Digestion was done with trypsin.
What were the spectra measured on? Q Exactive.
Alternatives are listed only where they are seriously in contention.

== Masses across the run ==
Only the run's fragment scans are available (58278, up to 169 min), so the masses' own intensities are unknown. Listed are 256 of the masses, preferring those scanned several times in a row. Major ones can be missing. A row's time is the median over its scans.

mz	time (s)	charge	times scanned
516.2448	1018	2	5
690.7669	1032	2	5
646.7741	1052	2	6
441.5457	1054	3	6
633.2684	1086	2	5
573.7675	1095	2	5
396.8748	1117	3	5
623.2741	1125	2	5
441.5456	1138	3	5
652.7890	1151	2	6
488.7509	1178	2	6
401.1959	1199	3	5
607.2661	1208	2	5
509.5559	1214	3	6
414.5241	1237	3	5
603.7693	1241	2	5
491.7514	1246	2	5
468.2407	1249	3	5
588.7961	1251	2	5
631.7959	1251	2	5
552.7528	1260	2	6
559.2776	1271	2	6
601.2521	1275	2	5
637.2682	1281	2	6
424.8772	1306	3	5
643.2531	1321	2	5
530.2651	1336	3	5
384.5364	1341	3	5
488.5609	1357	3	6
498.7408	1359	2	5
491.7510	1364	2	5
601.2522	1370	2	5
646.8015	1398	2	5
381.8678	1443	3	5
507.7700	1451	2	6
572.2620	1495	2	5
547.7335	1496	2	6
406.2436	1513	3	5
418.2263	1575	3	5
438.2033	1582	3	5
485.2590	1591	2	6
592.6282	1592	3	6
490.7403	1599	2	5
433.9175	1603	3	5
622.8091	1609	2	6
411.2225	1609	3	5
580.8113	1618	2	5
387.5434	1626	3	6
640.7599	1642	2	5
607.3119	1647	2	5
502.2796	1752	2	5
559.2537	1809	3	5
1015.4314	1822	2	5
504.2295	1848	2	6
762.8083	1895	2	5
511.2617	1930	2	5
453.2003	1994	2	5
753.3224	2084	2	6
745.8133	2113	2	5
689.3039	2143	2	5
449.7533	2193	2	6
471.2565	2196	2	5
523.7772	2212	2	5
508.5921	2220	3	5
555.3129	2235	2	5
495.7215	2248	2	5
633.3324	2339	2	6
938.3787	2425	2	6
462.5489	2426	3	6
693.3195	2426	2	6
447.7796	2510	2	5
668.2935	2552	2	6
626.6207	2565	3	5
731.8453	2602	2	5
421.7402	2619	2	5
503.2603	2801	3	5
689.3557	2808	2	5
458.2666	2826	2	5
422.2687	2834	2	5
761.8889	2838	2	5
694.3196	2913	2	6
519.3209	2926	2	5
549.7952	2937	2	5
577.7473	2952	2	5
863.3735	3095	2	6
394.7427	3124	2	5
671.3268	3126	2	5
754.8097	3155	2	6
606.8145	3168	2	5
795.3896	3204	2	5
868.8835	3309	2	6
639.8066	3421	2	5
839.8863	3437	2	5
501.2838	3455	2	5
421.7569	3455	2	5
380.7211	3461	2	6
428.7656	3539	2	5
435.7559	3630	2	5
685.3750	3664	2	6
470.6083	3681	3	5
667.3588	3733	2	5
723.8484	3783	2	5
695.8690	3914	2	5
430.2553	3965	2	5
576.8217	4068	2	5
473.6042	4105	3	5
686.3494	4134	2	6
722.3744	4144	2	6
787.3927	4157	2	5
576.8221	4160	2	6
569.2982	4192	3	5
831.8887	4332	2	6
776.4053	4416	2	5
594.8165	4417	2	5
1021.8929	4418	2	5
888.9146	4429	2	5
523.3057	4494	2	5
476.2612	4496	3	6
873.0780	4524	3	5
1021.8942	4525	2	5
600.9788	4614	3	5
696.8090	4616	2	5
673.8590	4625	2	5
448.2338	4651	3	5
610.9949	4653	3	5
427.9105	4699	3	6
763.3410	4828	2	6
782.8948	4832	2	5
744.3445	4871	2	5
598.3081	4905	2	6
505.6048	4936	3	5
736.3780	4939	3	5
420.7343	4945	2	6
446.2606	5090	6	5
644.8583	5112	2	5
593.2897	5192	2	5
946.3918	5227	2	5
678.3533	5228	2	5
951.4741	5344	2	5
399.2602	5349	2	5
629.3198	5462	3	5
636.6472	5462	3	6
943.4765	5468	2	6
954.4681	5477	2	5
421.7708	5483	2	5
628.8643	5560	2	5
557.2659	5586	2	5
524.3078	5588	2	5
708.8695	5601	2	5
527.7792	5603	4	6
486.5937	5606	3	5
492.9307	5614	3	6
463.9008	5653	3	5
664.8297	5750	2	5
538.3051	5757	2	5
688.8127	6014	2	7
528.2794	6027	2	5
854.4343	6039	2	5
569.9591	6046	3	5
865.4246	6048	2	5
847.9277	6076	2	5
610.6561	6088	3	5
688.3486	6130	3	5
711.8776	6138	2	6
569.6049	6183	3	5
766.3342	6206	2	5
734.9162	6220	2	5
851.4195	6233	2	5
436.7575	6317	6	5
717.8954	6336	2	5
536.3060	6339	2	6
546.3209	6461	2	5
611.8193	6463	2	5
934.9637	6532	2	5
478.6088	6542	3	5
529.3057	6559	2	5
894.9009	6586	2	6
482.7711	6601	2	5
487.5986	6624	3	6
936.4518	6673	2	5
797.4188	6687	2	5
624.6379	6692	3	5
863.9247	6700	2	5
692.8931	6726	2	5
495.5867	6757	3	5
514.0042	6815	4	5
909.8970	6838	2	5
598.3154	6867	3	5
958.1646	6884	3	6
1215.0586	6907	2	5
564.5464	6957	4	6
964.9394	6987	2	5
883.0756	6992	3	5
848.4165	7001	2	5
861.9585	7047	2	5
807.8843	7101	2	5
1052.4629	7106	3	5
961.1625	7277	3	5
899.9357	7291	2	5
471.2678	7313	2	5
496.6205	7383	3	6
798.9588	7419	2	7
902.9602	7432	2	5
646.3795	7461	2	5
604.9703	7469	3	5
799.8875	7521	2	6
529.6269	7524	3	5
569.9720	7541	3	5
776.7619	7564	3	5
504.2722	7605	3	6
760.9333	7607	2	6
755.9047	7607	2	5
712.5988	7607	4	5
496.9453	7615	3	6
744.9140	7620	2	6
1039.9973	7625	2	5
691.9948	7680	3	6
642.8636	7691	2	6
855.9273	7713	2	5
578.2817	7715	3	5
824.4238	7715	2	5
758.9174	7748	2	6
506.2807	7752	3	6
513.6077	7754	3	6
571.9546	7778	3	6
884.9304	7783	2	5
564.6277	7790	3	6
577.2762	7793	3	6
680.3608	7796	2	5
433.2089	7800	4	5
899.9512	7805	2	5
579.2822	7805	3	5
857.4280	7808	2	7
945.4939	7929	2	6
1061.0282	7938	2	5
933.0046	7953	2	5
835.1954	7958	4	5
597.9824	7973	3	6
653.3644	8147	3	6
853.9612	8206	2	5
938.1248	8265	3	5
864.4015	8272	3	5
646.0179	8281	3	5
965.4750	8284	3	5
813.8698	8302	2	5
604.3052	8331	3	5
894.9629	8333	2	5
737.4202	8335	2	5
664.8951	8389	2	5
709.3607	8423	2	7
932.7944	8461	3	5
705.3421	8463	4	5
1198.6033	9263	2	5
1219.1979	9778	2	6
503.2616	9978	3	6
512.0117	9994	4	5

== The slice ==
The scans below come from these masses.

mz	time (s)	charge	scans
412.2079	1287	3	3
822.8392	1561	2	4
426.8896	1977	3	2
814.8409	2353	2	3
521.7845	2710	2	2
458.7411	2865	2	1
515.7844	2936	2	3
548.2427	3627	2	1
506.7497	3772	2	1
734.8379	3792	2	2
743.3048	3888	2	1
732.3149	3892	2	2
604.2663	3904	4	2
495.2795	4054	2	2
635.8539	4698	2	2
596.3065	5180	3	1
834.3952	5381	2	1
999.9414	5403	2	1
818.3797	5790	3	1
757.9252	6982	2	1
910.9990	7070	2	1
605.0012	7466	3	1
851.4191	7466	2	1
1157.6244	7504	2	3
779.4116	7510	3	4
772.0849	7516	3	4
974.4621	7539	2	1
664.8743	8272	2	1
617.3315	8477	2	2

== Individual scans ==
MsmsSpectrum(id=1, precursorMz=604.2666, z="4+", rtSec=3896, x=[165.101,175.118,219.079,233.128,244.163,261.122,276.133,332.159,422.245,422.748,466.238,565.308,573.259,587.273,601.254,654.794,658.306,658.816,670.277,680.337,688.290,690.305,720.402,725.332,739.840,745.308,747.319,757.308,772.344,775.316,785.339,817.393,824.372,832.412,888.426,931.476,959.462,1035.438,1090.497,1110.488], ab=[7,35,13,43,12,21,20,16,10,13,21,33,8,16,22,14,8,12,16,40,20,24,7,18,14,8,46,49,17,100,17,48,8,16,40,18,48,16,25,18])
Peaks accounted for: no assignments
Call: none found

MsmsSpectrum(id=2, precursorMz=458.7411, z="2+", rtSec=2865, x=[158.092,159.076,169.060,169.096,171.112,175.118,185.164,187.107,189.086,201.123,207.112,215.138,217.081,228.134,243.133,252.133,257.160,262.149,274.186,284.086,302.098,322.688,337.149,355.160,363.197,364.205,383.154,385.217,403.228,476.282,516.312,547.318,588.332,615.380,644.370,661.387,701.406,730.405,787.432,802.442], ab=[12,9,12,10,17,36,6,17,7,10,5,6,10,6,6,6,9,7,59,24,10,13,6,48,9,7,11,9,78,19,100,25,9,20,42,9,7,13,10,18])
Peaks accounted for:
y(1)+ +R	175.118
y(2)+ +V	274.186
y(3)+ +E	403.228
y(4)+ +I	516.312
y(5)+ +V	615.380
y(6)+ +D	730.405
y(7)+ +G	787.432
b(3)+ +EGD	302.098
y(1)-NH3+	158.092
y(2)-NH3+	257.160
y(3)-H2O+	385.217
b(2)-H2O+	169.060
b(3)-H2O+	284.086
b(4)-H2O+	383.154
a(2)+	159.076
IE-CO internal	215.138
IE internal	243.133
Call: EGDVIEVR
Probability: 0.99
Other candidates: -

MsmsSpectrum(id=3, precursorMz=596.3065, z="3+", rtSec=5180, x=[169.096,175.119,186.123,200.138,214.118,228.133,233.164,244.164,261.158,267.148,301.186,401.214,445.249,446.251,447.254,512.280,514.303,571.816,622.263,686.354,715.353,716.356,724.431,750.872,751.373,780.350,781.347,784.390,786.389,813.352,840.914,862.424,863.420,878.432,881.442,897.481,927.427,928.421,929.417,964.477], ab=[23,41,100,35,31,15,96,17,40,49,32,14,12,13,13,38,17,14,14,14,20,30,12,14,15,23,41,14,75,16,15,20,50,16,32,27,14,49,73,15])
Peaks accounted for:
y(1)+ +R	175.119
y(3)+ +PE	401.214
y(4)+ +L	514.303
y(6)+ +PI	724.431
y(9)++ +DRF	571.816
y(11)++ +ND	686.354
y(12)++ +E	750.872
y(13)++ +A	786.389
b(2)+ +NV	214.118
b(3)-H2O+	267.148
a(2)+	186.123
y(12)++ 13C	751.373
Call: NVAENDDRFPILPER via the M+2 peak
Probability: 0.99
Other candidates: -

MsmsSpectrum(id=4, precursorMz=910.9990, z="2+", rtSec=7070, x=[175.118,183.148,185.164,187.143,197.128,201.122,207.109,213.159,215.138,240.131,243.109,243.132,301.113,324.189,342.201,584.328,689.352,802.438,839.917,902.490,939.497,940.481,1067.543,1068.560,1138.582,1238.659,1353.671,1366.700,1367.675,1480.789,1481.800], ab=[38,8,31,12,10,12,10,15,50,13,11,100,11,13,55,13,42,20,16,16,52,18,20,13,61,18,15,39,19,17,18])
Peaks accounted for:
y(1)+ +R	175.118
y(6)+	689.352
y(7)+ +L	802.438
y(8)+ +H	939.497
y(9)+ +Q	1067.543
y(10)+ +A	1138.582
y(12)+ +EV	1366.700
b(2)+ +EL	243.132
b(3)+ +V	342.201
b(5)+ +LE	584.328
b(3)-H2O+	324.189
a(2)+	215.138
LV-CO internal	185.164
LV internal	213.159
GEN internal	301.113
Call: ELVLEVAQHLGENTIR
Probability: 0.99
Other candidates: -

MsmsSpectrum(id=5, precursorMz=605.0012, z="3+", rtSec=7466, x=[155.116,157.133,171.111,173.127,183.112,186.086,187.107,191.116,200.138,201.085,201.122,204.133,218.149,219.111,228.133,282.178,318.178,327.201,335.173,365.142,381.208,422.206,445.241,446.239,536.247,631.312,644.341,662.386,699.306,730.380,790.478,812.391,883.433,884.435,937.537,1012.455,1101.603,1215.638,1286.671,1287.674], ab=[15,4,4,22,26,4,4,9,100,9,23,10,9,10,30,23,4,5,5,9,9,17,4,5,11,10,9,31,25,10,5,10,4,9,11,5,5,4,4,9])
Peaks accounted for:
y(2)+ +AK	218.149
y(3)+ +Y	381.208
y(6)+ +PAL	662.386
y(7)+ +K	790.478
y(8)+ +F	937.537
y(10)+ +DY	1215.638
y(11)+ +A	1286.671
b(2)+ +NI	228.133
b(3)+ +V	327.201
y(2)-NH3+	201.122
a(2)+	200.138
VA internal	171.111
PAL internal	282.178
PALY internal	445.241
Call: NIVTVADYFKPALYAK
Probability: 0.99
Other candidates: -

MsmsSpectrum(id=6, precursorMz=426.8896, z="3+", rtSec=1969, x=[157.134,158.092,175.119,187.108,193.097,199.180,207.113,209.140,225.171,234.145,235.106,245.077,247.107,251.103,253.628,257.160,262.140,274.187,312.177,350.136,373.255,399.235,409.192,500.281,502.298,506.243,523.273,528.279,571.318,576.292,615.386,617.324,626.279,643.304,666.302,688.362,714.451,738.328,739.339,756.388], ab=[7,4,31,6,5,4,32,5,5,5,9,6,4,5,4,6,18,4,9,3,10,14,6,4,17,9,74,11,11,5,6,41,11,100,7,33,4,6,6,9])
Peaks accounted for:
y(1)+ +R	175.119
y(2)+ +H	312.177
y(4)+ +PN	523.273
y(4)++	262.140
b(3)+ +RLE	399.235
b(4)+ +E	528.279
b(5)+ +D	643.304
b(6)+ +L	756.388
y(1)-NH3+	158.092
y(3)-NH3+	409.192
y(4)-NH3+	506.243
y(4)-NH3++	253.628
b(5)-NH3+	626.279
a(4)+	500.281
ED internal	245.077
Call: RLEEDLPNHR
Probability: 0.99
Other candidates: -

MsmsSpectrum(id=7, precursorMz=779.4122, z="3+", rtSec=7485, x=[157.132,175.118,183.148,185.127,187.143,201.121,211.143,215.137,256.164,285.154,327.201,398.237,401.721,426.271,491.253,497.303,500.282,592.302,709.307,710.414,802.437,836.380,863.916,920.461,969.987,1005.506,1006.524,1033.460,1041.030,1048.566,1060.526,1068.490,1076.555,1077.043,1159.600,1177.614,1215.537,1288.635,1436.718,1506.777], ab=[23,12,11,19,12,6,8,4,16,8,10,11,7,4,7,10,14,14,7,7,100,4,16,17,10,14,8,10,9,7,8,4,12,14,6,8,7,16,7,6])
Peaks accounted for:
y(1)+ +R	175.118
y(4)+ +SQT	491.253
y(5)+ +T	592.302
y(7)+ +PL	802.437
y(7)++	401.721
y(9)+ +FV	1048.566
y(10)+ +E	1177.614
y(16)++	863.916
y(17)++ +L	920.461
y(18)++ +V	969.987
y(19)++ +A	1005.506
y(20)++ +A	1041.030
y(21)++ +A	1076.555
b(2)+ +AI	185.127
b(3)+ +A	256.164
b(4)+ +A	327.201
b(5)+ +A	398.237
b(6)+ +V	497.303
b(12)+	1060.526
b(13)+ +V	1159.600
b(14)+ +E	1288.635
a(2)+	157.132
PL-CO internal	183.148
LT-CO internal	187.143
PL internal	211.143
LT internal	215.137
Call: AIAAAVLGDGQAVEFVPLTSQTR, carrying a sodium ion in place of a proton (+21.982 Da) at an undetermined site
Probability: 0.90
Other candidates: -

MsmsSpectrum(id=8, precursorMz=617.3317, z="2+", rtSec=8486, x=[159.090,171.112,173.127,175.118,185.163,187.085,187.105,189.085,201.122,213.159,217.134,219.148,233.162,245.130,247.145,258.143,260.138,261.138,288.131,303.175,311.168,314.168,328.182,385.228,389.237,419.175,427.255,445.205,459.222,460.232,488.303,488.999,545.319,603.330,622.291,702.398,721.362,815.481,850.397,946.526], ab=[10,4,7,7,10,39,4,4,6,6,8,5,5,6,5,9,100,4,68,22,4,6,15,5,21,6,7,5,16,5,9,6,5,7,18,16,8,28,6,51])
Peaks accounted for:
y(3)+ +LEK	389.237
y(4)+ +V	488.303
y(5)+ +D	603.330
y(6)+ +V	702.398
y(7)+ +L	815.481
y(8)+ +M	946.526
b(2)+ +TW	288.131
b(3)+ +M	419.175
y(2)-H2O+	258.143
a(2)+	260.138
LV-CO internal	185.163
LV internal	213.159
ML-CO internal	217.134
ML internal	245.130
VDV internal	314.168
LVD internal	328.182
LVDV internal	427.255
MLVD internal	459.222
immonium W	159.090
Call: TWMLVDVLEK
Probability: 0.99
Other candidates: -

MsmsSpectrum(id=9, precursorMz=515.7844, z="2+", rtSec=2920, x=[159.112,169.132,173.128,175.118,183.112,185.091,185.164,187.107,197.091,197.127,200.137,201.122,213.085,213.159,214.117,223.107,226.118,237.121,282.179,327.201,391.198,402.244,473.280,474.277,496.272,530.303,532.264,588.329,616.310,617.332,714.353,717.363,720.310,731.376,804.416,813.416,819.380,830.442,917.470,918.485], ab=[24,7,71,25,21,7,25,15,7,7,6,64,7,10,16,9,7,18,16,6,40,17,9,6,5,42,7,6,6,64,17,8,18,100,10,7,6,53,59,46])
Peaks accounted for:
y(1)+ +R	175.118
y(4)+ +GLG	402.244
y(5)+ +A	473.280
y(6)+ +G	530.303
y(7)+ +S	617.332
y(8)+ +N	731.376
y(9)+ +V	830.442
y(10)+ +S	917.470
b(2)+ +IS	201.122
y(8)-NH3+	714.353
y(9)-NH3+	813.416
b(2)-H2O+	183.112
b(3)-H2O+	282.179
a(2)+	173.128
SV-CO internal	159.112
SV internal	187.107
VN internal	214.117
Call: ISVNSGAGLGR
Probability: 0.99
Other candidates: -

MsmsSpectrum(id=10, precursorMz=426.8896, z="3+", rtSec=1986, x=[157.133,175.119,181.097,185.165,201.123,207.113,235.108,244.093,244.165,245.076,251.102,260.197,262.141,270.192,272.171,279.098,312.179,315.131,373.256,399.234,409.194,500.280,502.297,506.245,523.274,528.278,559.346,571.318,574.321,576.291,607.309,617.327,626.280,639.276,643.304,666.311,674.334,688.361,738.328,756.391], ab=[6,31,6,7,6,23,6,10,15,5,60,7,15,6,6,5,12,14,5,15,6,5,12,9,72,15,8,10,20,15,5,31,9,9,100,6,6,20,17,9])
The same precursor as scan 6 and at about the same time. Recurring here: scan 6's b(3)+, b(4)+, b(5)+, b(6)+, y(1)+, y(2)+, y(4)+ and y(4)++.
Peaks accounted for:
y(1)+ +R	175.119
y(2)+ +H	312.179
y(4)+ +PN	523.274
y(4)++	262.141
b(2)+ +RL	270.192
b(3)+ +E	399.234
b(4)+ +E	528.278
b(5)+ +D	643.304
b(6)+ +L	756.391
y(3)-NH3+	409.194
y(4)-NH3+	506.245
b(5)-NH3+	626.280
a(4)+	500.280
ED internal	245.076
Call: RLEEDLPNHR
Probability: 0.99
Other candidates: -

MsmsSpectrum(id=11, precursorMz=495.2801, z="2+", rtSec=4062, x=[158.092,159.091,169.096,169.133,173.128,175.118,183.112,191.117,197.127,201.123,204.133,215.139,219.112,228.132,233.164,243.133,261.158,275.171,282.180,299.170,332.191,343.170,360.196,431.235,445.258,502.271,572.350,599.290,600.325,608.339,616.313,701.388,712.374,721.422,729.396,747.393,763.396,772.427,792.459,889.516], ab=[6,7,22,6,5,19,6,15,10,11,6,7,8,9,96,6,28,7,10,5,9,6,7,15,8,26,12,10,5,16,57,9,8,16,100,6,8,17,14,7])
Peaks accounted for:
y(1)+ +R	175.118
y(3)+ +NA	360.196
y(4)+ +A	431.235
y(5)+ +A	502.271
y(6)+ +N	616.313
y(7)+ +L	729.396
b(2)+ +FI	261.158
y(1)-NH3+	158.092
y(3)-NH3+	343.170
y(6)-NH3+	599.290
y(7)-NH3+	712.374
a(2)+	233.164
LN internal	228.132
LNA internal	299.170
Call: FILNAANAR
Probability: 0.99
Other candidates: -

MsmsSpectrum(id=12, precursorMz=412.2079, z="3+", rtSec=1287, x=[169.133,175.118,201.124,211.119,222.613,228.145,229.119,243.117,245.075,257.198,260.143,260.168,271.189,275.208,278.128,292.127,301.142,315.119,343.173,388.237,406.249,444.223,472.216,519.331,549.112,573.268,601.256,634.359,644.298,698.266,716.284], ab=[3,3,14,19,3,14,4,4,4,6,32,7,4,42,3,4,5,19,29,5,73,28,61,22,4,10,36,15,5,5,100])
Peaks accounted for:
y(2)+ +KK	275.208
y(3)+ +M	406.249
y(4)+ +L	519.331
y(4)++	260.168
y(5)+ +D	634.359
b(5)+	472.216
b(6)+ +E	601.256
b(7)+ +D	716.284
y(2)-H2O+	257.198
y(3)-H2O+	388.237
a(5)+	444.223
a(6)+	573.268
DL-CO internal	201.124
DL internal	229.119
ED internal	245.075
MK internal	260.143
Call: MATPAEDLMKK
Probability: 0.80
Other candidates: -

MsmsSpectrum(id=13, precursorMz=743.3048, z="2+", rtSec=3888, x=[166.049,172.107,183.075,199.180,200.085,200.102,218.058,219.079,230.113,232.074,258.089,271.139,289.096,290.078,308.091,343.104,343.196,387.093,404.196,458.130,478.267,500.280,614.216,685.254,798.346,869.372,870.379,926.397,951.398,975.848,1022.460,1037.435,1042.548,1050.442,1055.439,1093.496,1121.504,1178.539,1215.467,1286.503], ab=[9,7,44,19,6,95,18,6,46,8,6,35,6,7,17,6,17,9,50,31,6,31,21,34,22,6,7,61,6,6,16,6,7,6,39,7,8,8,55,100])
Peaks accounted for: no assignments
Call: unidentified

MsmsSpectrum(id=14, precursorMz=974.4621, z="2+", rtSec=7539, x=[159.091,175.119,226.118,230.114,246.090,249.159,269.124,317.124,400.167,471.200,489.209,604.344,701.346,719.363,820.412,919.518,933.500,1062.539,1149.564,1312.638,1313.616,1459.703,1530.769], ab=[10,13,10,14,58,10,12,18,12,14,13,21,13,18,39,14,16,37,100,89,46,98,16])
Peaks accounted for:
y(1)+ +R	175.119
y(5)+	604.344
y(6)+ +D	719.363
y(7)+ +T	820.412
y(8)+ +I	933.500
y(9)+ +E	1062.539
y(10)+ +S	1149.564
y(11)+ +Y	1312.638
y(12)+ +F	1459.703
b(2)+ +MN	246.090
b(3)+ +A	317.124
b(5)+ +TA	489.209
y(6)-H2O+	701.346
b(4)-H2O+	400.167
b(5)-H2O+	471.200
QT internal	230.114
Call: MNATAFYSEITDLQTSR
Probability: 0.99
Other candidates: -

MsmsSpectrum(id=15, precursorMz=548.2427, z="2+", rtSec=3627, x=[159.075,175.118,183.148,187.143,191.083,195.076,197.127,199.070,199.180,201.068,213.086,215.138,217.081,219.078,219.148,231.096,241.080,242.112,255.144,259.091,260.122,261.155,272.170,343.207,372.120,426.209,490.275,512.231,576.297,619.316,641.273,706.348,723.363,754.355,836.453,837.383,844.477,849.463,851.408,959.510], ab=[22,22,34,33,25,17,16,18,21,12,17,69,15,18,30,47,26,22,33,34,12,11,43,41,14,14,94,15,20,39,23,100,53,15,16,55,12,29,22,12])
Peaks accounted for:
y(1)+ +R	175.118
y(2)+ +P	272.170
y(3)+ +A	343.207
y(4)+ +F	490.275
y(5)+ +E	619.316
y(6)+ +S	706.348
y(7)+ +M	837.383
b(2)+ +EE	259.091
y(2)-NH3+	255.144
b(2)-H2O+	241.080
b(3)-H2O+	372.120
a(2)+	231.096
MS-CO internal	191.083
SE-H2O internal	199.070
MS-H2O internal	201.068
SE internal	217.081
MS internal	219.078
Call: EEMSEFAPR
Probability: 0.99
Other candidates: -

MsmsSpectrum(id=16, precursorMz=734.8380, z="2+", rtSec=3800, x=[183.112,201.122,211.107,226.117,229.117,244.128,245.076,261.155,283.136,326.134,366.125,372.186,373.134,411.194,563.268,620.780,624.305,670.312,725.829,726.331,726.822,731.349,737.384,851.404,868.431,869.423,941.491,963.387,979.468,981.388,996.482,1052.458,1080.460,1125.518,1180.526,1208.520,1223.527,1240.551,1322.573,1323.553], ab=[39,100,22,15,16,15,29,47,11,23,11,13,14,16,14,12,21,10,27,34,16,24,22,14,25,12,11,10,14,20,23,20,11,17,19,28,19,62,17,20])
Peaks accounted for: no assignments
Call: no confident match

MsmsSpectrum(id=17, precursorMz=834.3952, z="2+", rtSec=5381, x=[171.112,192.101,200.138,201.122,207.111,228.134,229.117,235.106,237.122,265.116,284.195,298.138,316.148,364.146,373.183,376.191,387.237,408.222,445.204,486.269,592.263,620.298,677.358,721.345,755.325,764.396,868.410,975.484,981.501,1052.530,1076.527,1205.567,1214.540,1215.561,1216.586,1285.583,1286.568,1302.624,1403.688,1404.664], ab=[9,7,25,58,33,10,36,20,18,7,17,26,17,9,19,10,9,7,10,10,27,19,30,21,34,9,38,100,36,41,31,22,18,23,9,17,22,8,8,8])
Peaks accounted for:
y(6)+	677.358
y(7)+ +S	764.396
y(9)+ +PN	975.484
y(10)+ +T	1076.527
y(11)+ +E	1205.567
b(2)+ +DI	229.117
b(3)+ +S	316.148
b(5)+ +FE	592.263
b(3)-H2O+	298.138
b(4)-H2O+	445.204
a(2)+	201.122
SF-CO internal	207.111
SF internal	235.106
SFE internal	364.146
Call: DISFETPNSPSAFQK
Probability: 0.99
Other candidates: -

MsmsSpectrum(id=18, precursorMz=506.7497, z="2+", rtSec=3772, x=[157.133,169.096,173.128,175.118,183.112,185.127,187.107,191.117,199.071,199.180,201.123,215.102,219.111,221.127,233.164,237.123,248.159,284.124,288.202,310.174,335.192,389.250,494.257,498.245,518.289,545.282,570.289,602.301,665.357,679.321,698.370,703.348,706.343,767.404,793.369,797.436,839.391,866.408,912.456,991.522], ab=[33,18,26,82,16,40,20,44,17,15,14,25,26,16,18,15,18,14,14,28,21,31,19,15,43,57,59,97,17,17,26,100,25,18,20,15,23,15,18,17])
Peaks accounted for:
y(4)+	494.257
y(6)+ +PD	706.343
y(7)+ +S	793.369
b(2)+ +FA	219.111
a(2)+	191.117
Call: FASPDAFEK via the M+1 peak
Probability: 0.35
Other candidates: -

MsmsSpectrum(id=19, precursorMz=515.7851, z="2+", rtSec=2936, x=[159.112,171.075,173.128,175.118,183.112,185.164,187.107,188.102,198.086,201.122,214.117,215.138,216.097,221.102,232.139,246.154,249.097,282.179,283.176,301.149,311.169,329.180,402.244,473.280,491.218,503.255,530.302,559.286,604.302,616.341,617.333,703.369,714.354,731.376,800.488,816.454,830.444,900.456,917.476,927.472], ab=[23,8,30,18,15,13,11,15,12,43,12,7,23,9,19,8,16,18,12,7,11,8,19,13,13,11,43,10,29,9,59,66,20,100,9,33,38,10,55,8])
Same precursor as scan 9 and at about the same time. Shared peaks include scan 9's y(1)+, y(4)+, y(5)+, y(6)+, y(7)+, y(8)+, y(9)+ and y(10)+.
Peaks accounted for:
y(1)+ +R	175.118
y(2)+ +G	232.139
y(4)+ +GL	402.244
y(5)+ +A	473.280
y(6)+ +G	530.302
y(7)+ +S	617.333
y(8)+ +N	731.376
y(9)+ +V	830.444
y(10)+ +S	917.476
b(2)+ +IS	201.122
y(8)-NH3+	714.354
y(10)-NH3+	900.456
b(2)-H2O+	183.112
b(3)-H2O+	282.179
a(2)+	173.128
SV-CO internal	159.112
SV internal	187.107
SGA-H2O internal	198.086
VN internal	214.117
SGA internal	216.097
SVN internal	301.149
Call: ISVNSGAGLGR
Probability: 0.99
Other candidates: -

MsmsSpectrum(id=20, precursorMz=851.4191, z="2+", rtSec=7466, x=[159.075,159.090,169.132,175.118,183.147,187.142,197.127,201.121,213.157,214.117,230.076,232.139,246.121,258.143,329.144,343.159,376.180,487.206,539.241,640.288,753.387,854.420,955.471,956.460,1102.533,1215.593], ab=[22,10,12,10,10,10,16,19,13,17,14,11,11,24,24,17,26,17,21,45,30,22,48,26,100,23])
Peaks accounted for:
y(3)+ +NDK	376.180
y(4)+ +Y	539.241
y(5)+ +T	640.288
y(7)+ +TL	854.420
y(8)+ +T	955.471
y(9)+ +F	1102.533
b(2)+ +SA	159.075
b(3)+ +V	258.143
b(5)+ +ND	487.206
VN internal	214.117
ND internal	230.076
VND internal	329.144
NDI internal	343.159
Call: SAVNDIFTTLTYNDK
Probability: 0.99
Other candidates: -

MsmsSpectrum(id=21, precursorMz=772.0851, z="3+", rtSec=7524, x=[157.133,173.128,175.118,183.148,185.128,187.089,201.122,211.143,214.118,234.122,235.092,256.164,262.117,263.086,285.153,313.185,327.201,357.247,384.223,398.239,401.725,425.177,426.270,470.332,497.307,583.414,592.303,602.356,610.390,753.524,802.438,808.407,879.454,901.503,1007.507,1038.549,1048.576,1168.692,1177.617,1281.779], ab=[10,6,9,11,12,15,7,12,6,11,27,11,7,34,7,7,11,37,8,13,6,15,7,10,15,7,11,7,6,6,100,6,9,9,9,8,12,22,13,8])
Compared with scan 7, this peptide measures about 21.98 Da lighter. Shared peaks include that scan's b(5)+, b(6)+, y(1)+, y(5)+, y(7)+, y(7)++, y(9)+ and y(10)+. Shifted by that mass: scan 7's b(12)+ to 1038.549.
Peaks accounted for:
y(1)+ +R	175.118
y(5)+	592.303
y(7)+ +PL	802.438
y(7)++	401.725
y(8)+ +V	901.503
y(9)+ +F	1048.576
y(10)+ +E	1177.617
b(2)+ +AI	185.128
b(3)+ +A	256.164
b(4)+ +A	327.201
b(5)+ +A	398.239
b(6)+ +V	497.307
b(7)+ +L	610.390
b(12)+	1038.549
a(2)+	157.133
PL-CO internal	183.148
PL internal	211.143
AAA internal	214.118
AAAV internal	313.185
Call: AIAAAVLGDGQAVEFVPLTSQTR
Probability: 0.99
Other candidates: -

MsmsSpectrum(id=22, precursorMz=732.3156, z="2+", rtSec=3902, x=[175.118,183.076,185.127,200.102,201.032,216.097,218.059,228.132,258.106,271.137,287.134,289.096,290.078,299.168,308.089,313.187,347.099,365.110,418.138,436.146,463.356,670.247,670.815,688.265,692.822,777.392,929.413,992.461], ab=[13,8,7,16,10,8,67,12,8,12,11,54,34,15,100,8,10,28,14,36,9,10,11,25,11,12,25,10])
Peaks accounted for:
y(2)+ +C(+57.02)E	308.089
y(3)+ +G	365.110
y(4)+ +A	436.146
b(2)+ +AQ	200.102
b(3)+ +A	271.137
b(7)+	688.265
b(10)+ +IAG	929.413
y(2)-H2O+	290.078
y(3)-H2O+	347.099
y(4)-H2O+	418.138
b(2)-NH3+	183.076
AI internal	185.127
GC(+57.02) internal	218.059
AGV internal	228.132
EGA internal	258.106
AGC(+57.02) internal	289.096
AGVA internal	299.168
GAIA internal	313.187
Call: AQAC(+57.02)EGAIAGVAGC(+57.02)E
Probability: 0.99
Other candidates: -

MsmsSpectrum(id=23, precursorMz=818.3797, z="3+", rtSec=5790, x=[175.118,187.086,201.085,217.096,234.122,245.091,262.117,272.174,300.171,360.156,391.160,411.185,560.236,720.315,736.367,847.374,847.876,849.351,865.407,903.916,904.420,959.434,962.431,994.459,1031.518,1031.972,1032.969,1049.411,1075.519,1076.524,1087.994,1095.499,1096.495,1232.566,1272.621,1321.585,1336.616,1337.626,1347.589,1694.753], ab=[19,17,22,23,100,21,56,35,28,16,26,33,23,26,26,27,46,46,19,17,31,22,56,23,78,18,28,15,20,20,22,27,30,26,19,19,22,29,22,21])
Peaks accounted for:
y(1)+ +R	175.118
y(7)+	736.367
y(8)+ +E	865.407
y(9)+ +E	994.459
y(10)+ +T	1095.499
y(11)+ +H	1232.566
y(12)+ +D	1347.589
y(16)++	847.374
y(17)++ +L	903.916
y(20)++ +GAQ	1031.972
y(21)++ +E	1096.495
b(2)+ +NF	262.117
b(3)+ +E	391.160
y(18)-NH3++	959.434
y(21)-NH3++	1087.994
b(2)-NH3+	245.091
a(2)+	234.122
y(16)++ 13C	847.876
y(17)++ 13C	904.420
Call: NFEGAQLGAFADHTEEGGGNIYR
Probability: 0.90
Other candidates: -

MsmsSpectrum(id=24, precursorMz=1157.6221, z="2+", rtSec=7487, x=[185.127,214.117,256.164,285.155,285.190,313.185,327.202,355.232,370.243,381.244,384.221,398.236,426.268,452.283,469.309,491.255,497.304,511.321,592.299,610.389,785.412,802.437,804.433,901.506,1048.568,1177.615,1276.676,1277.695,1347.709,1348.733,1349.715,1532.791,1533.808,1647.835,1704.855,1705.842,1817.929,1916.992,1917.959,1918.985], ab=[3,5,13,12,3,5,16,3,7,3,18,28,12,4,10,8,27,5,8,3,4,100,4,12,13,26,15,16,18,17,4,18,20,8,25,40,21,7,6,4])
Same neutral mass as scan 21, in a different charge state. The peaks in common include scan 21's b(5)+, b(6)+, b(7)+, y(5)+, y(7)+, y(8)+, y(9)+ and y(10)+.
Peaks accounted for:
y(4)+	491.255
y(5)+ +T	592.299
y(7)+ +PL	802.437
y(8)+ +V	901.506
y(9)+ +F	1048.568
y(10)+ +E	1177.615
y(11)+ +V	1276.676
y(12)+ +A	1347.709
y(14)+ +GQ	1532.791
y(15)+ +D	1647.835
y(16)+ +G	1704.855
y(17)+ +L	1817.929
y(18)+ +V	1916.992
b(2)+ +AI	185.127
b(3)+ +A	256.164
b(4)+ +A	327.202
b(5)+ +A	398.236
b(6)+ +V	497.304
b(7)+ +L	610.389
y(7)-NH3+	785.412
a(5)+	370.243
a(6)+	469.309
AAA internal	214.117
AAAV internal	313.185
AAVL internal	355.232
Call: AIAAAVLGDGQAVEFVPLTSQTR
Probability: 0.99
Other candidates: -

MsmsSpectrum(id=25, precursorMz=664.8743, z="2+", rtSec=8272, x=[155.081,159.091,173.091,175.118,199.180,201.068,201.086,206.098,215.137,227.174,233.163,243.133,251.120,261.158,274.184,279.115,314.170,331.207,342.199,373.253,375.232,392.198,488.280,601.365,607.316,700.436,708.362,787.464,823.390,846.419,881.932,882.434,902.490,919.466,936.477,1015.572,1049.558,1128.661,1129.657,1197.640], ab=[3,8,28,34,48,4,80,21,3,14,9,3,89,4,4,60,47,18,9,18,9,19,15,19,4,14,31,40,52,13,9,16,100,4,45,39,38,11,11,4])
Peaks accounted for:
y(1)+ +R	175.118
y(2)+ +V	274.184
y(3)+ +V	373.253
y(4)+ +D	488.280
y(5)+ +L	601.365
y(6)+ +V	700.436
y(7)+ +S	787.464
y(8)+ +D	902.490
y(9)+ +I	1015.572
y(10)+ +L	1128.661
b(2)+ +AE	201.086
b(3)+ +L	314.170
a(2)+	173.091
LI-CO internal	199.180
EL-CO internal	215.137
LI internal	227.174
EL internal	243.133
LID internal	342.199
y(10)+ 13C	1129.657
Call: AELIDSVLDVVR
Probability: 0.99
Other candidates: -

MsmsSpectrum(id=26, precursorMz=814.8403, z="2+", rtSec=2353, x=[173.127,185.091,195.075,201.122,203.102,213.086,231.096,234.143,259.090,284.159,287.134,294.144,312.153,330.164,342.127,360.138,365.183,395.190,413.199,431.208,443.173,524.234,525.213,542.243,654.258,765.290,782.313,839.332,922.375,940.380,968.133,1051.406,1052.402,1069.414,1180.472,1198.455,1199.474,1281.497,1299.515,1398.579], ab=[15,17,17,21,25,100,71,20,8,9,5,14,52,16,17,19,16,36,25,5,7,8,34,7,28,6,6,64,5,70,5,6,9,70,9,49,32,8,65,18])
Peaks accounted for:
y(2)+ +SK	234.143
y(3)+ +M	365.183
y(4)+ +C(+57.02)	525.213
y(5)+ +E	654.258
y(6)+ +Q	782.313
y(9)+ +ATD	1069.414
y(10)+ +E	1198.455
y(11)+ +T	1299.515
y(12)+ +V	1398.579
b(2)+ +ET	231.096
b(3)+ +V	330.164
b(4)+ +T	431.208
y(6)-NH3+	765.290
y(9)-H2O+	1051.406
y(9)-NH3+	1052.402
y(11)-H2O+	1281.497
b(2)-H2O+	213.086
b(3)-H2O+	312.153
b(4)-H2O+	413.199
b(5)-H2O+	542.243
a(2)+	203.102
TV-CO internal	173.127
TV internal	201.122
Call: ETVTEATDQEC(+57.02)MSK
Probability: 0.55
Other candidates: ETVTAETDQEC(+57.02)MSK, 0.15
These differ by one swap of neighbours.

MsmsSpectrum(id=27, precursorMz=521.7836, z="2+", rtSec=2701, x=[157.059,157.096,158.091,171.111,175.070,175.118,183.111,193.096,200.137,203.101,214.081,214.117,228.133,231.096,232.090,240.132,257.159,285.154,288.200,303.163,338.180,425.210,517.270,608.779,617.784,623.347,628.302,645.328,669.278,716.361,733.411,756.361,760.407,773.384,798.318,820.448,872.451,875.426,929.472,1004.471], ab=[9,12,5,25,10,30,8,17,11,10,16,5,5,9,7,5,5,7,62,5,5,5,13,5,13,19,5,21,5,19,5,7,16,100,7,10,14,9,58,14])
Peaks accounted for:
y(1)+ +R	175.118
y(2)+ +I	288.200
y(4)+ +ND	517.270
y(5)+ +Q	645.328
y(6)+ +A	716.361
y(7)+ +G	773.384
y(8)+ +V	872.451
y(9)+ +G	929.472
b(2)+ +IG	171.111
y(1)-NH3+	158.091
y(5)-NH3+	628.302
y(7)-NH3+	756.361
GV internal	157.096
GVG internal	214.117
VGA internal	228.133
GVGA internal	285.154
Call: IGVGAQNDIR
Probability: 0.99
Other candidates: -

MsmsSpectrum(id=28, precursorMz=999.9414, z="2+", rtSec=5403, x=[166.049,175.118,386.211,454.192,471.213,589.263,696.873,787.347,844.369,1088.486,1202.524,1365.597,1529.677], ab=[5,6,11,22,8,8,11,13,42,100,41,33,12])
Peaks accounted for:
y(1)+ +R	175.118
y(3)+ +PN	386.211
y(7)+	787.347
y(8)+ +G	844.369
y(10)+ +PF	1088.486
y(11)+ +N	1202.524
y(12)+ +Y	1365.597
b(5)+	471.213
b(5)-NH3+	454.192
Call: VGAENYYNPFGPC(+57.02)GSPNR
Probability: 0.90
Other candidates: -

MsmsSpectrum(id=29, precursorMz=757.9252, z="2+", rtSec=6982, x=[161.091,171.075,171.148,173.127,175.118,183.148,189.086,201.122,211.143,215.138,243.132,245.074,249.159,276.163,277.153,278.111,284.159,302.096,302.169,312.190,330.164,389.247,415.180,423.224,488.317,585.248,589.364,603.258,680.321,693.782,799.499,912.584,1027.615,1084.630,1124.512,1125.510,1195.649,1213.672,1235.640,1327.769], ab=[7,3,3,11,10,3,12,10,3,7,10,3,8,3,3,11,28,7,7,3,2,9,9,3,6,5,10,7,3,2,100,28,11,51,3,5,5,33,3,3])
Peaks accounted for:
y(1)+ +R	175.118
y(2)+ +T	276.163
y(3)+ +I	389.247
y(4)+ +V	488.317
y(5)+ +T	589.364
y(7)+ +PI	799.499
y(8)+ +L	912.584
y(9)+ +D	1027.615
y(10)+ +G	1084.630
y(11)+ +E	1213.672
b(2)+ +TS	189.086
b(3)+ +L	302.169
b(6)+ +EGD	603.258
b(2)-H2O+	171.075
b(3)-H2O+	284.159
b(6)-H2O+	585.248
a(2)+	161.091
SL-CO internal	173.127
LP-CO internal	183.148
SL internal	201.122
LP internal	211.143
IT internal	215.138
LE internal	243.132
EGD internal	302.096
PIT internal	312.190
SLE internal	330.164
LEGD internal	415.180
Call: TSLEGDLPITVITR
Probability: 0.99
Other candidates: -

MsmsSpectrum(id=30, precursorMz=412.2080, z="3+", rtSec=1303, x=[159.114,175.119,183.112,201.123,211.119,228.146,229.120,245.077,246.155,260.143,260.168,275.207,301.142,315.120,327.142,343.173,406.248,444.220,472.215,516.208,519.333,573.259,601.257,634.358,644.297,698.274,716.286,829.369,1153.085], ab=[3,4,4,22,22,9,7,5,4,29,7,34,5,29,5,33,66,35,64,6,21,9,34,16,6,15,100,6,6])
Peaks accounted for:
y(2)+ +KK	275.207
y(3)+ +M	406.248
y(4)+ +L	519.333
y(4)++	260.168
y(5)+ +D	634.358
b(5)+	472.215
b(6)+ +E	601.257
b(7)+ +D	716.286
b(8)+ +L	829.369
b(7)-H2O+	698.274
ED internal	245.077
MK internal	260.143
Call: MATPAEDLMKK
Probability: 0.80
Other candidates: -

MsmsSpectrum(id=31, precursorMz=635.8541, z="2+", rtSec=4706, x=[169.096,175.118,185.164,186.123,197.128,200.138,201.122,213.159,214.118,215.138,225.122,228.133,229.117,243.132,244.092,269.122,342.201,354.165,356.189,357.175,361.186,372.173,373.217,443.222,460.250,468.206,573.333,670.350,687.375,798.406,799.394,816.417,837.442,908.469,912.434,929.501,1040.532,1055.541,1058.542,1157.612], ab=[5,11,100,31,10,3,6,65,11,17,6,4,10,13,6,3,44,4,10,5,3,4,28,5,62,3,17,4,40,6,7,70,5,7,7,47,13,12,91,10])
Peaks accounted for:
y(1)+ +R	175.118
y(3)+ +PT	373.217
y(4)+ +S	460.250
y(5)+ +I	573.333
y(6)+ +N	687.375
y(7)+ +E	816.417
y(8)+ +I	929.501
y(9)+ +E	1058.542
y(10)+ +V	1157.612
b(2)+ +LV	213.159
b(3)+ +E	342.201
y(3)-NH3+	356.189
y(4)-NH3+	443.222
y(6)-NH3+	670.350
y(7)-H2O+	798.406
y(7)-NH3+	799.394
y(9)-H2O+	1040.532
a(2)+	185.164
NI-CO internal	200.138
IS internal	201.122
EI-CO internal	215.138
EI-H2O internal	225.122
NI internal	228.133
VE internal	229.117
EI internal	243.132
EN internal	244.092
EIE-H2O internal	354.165
IEN internal	357.175
EIE internal	372.173
Call: LVEIENISPTR
Probability: 0.99
Other candidates: -

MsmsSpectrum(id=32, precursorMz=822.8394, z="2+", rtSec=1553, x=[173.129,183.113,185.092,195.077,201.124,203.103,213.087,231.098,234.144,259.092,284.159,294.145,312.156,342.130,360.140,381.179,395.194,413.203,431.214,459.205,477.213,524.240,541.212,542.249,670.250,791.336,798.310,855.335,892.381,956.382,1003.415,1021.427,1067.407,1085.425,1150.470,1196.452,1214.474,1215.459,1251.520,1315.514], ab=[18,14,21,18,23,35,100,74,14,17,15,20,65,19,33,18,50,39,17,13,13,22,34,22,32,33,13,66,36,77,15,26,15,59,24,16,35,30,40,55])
Peaks accounted for:
y(2)+ +SK	234.144
y(3)+ +M(+15.99)	381.179
y(4)+ +C(+57.02)	541.212
y(5)+ +E	670.250
y(6)+ +Q	798.310
y(9)+ +ATD	1085.425
y(10)+ +E	1214.474
y(11)+ +T	1315.514
b(2)+ +ET	231.098
b(4)+ +VT	431.214
y(4)-CH4SO+	477.213
y(9)-CH4SO+	1021.427
y(9)-H2O+	1067.407
y(10)-CH4SO+	1150.470
y(10)-H2O+	1196.452
y(11)-CH4SO+	1251.520
b(2)-H2O+	213.087
b(3)-H2O+	312.156
b(4)-H2O+	413.203
b(5)-H2O+	542.249
a(2)+	203.103
TV-CO internal	173.129
TV-H2O internal	183.113
TV internal	201.124
Call: ETVTEATDQEC(+57.02)M(+15.99)SK
Probability: 0.40
Other candidates: ETVTAETDQEC(+57.02)M(+15.99)SK, 0.35
These differ by one swap of neighbours.

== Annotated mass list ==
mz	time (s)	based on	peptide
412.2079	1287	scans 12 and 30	MATPAEDLMKK (uncertain)
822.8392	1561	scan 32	ETVTEATDQEC(+57.02)M(+15.99)SK (only a guess)
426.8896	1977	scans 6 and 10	RLEEDLPNHR
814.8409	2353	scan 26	ETVTEATDQEC(+57.02)MSK (uncertain)
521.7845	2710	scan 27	IGVGAQNDIR
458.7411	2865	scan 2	EGDVIEVR
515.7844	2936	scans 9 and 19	ISVNSGAGLGR
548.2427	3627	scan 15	EEMSEFAPR
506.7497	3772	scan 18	FASPDAFEK via the M+1 peak (only a guess)
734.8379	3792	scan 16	unassigned
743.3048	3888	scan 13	unassigned
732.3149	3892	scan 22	AQAC(+57.02)EGAIAGVAGC(+57.02)E
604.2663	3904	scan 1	unassigned
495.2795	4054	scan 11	FILNAANAR
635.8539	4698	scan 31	LVEIENISPTR
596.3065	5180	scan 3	NVAENDDRFPILPER via the M+2 peak
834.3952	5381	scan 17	DISFETPNSPSAFQK
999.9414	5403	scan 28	VGAENYYNPFGPC(+57.02)GSPNR
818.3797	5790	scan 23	NFEGAQLGAFADHTEEGGGNIYR
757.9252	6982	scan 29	TSLEGDLPITVITR
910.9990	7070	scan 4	ELVLEVAQHLGENTIR
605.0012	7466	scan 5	NIVTVADYFKPALYAK
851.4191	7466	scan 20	SAVNDIFTTLTYNDK
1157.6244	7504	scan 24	AIAAAVLGDGQAVEFVPLTSQTR
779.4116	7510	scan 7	AIAAAVLGDGQAVEFVPLTSQTR + a sodium ion in place of a proton (+21.982 Da) (site open)
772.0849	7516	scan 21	AIAAAVLGDGQAVEFVPLTSQTR
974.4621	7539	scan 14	MNATAFYSEITDLQTSR
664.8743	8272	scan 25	AELIDSVLDVVR
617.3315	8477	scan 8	TWMLVDVLEK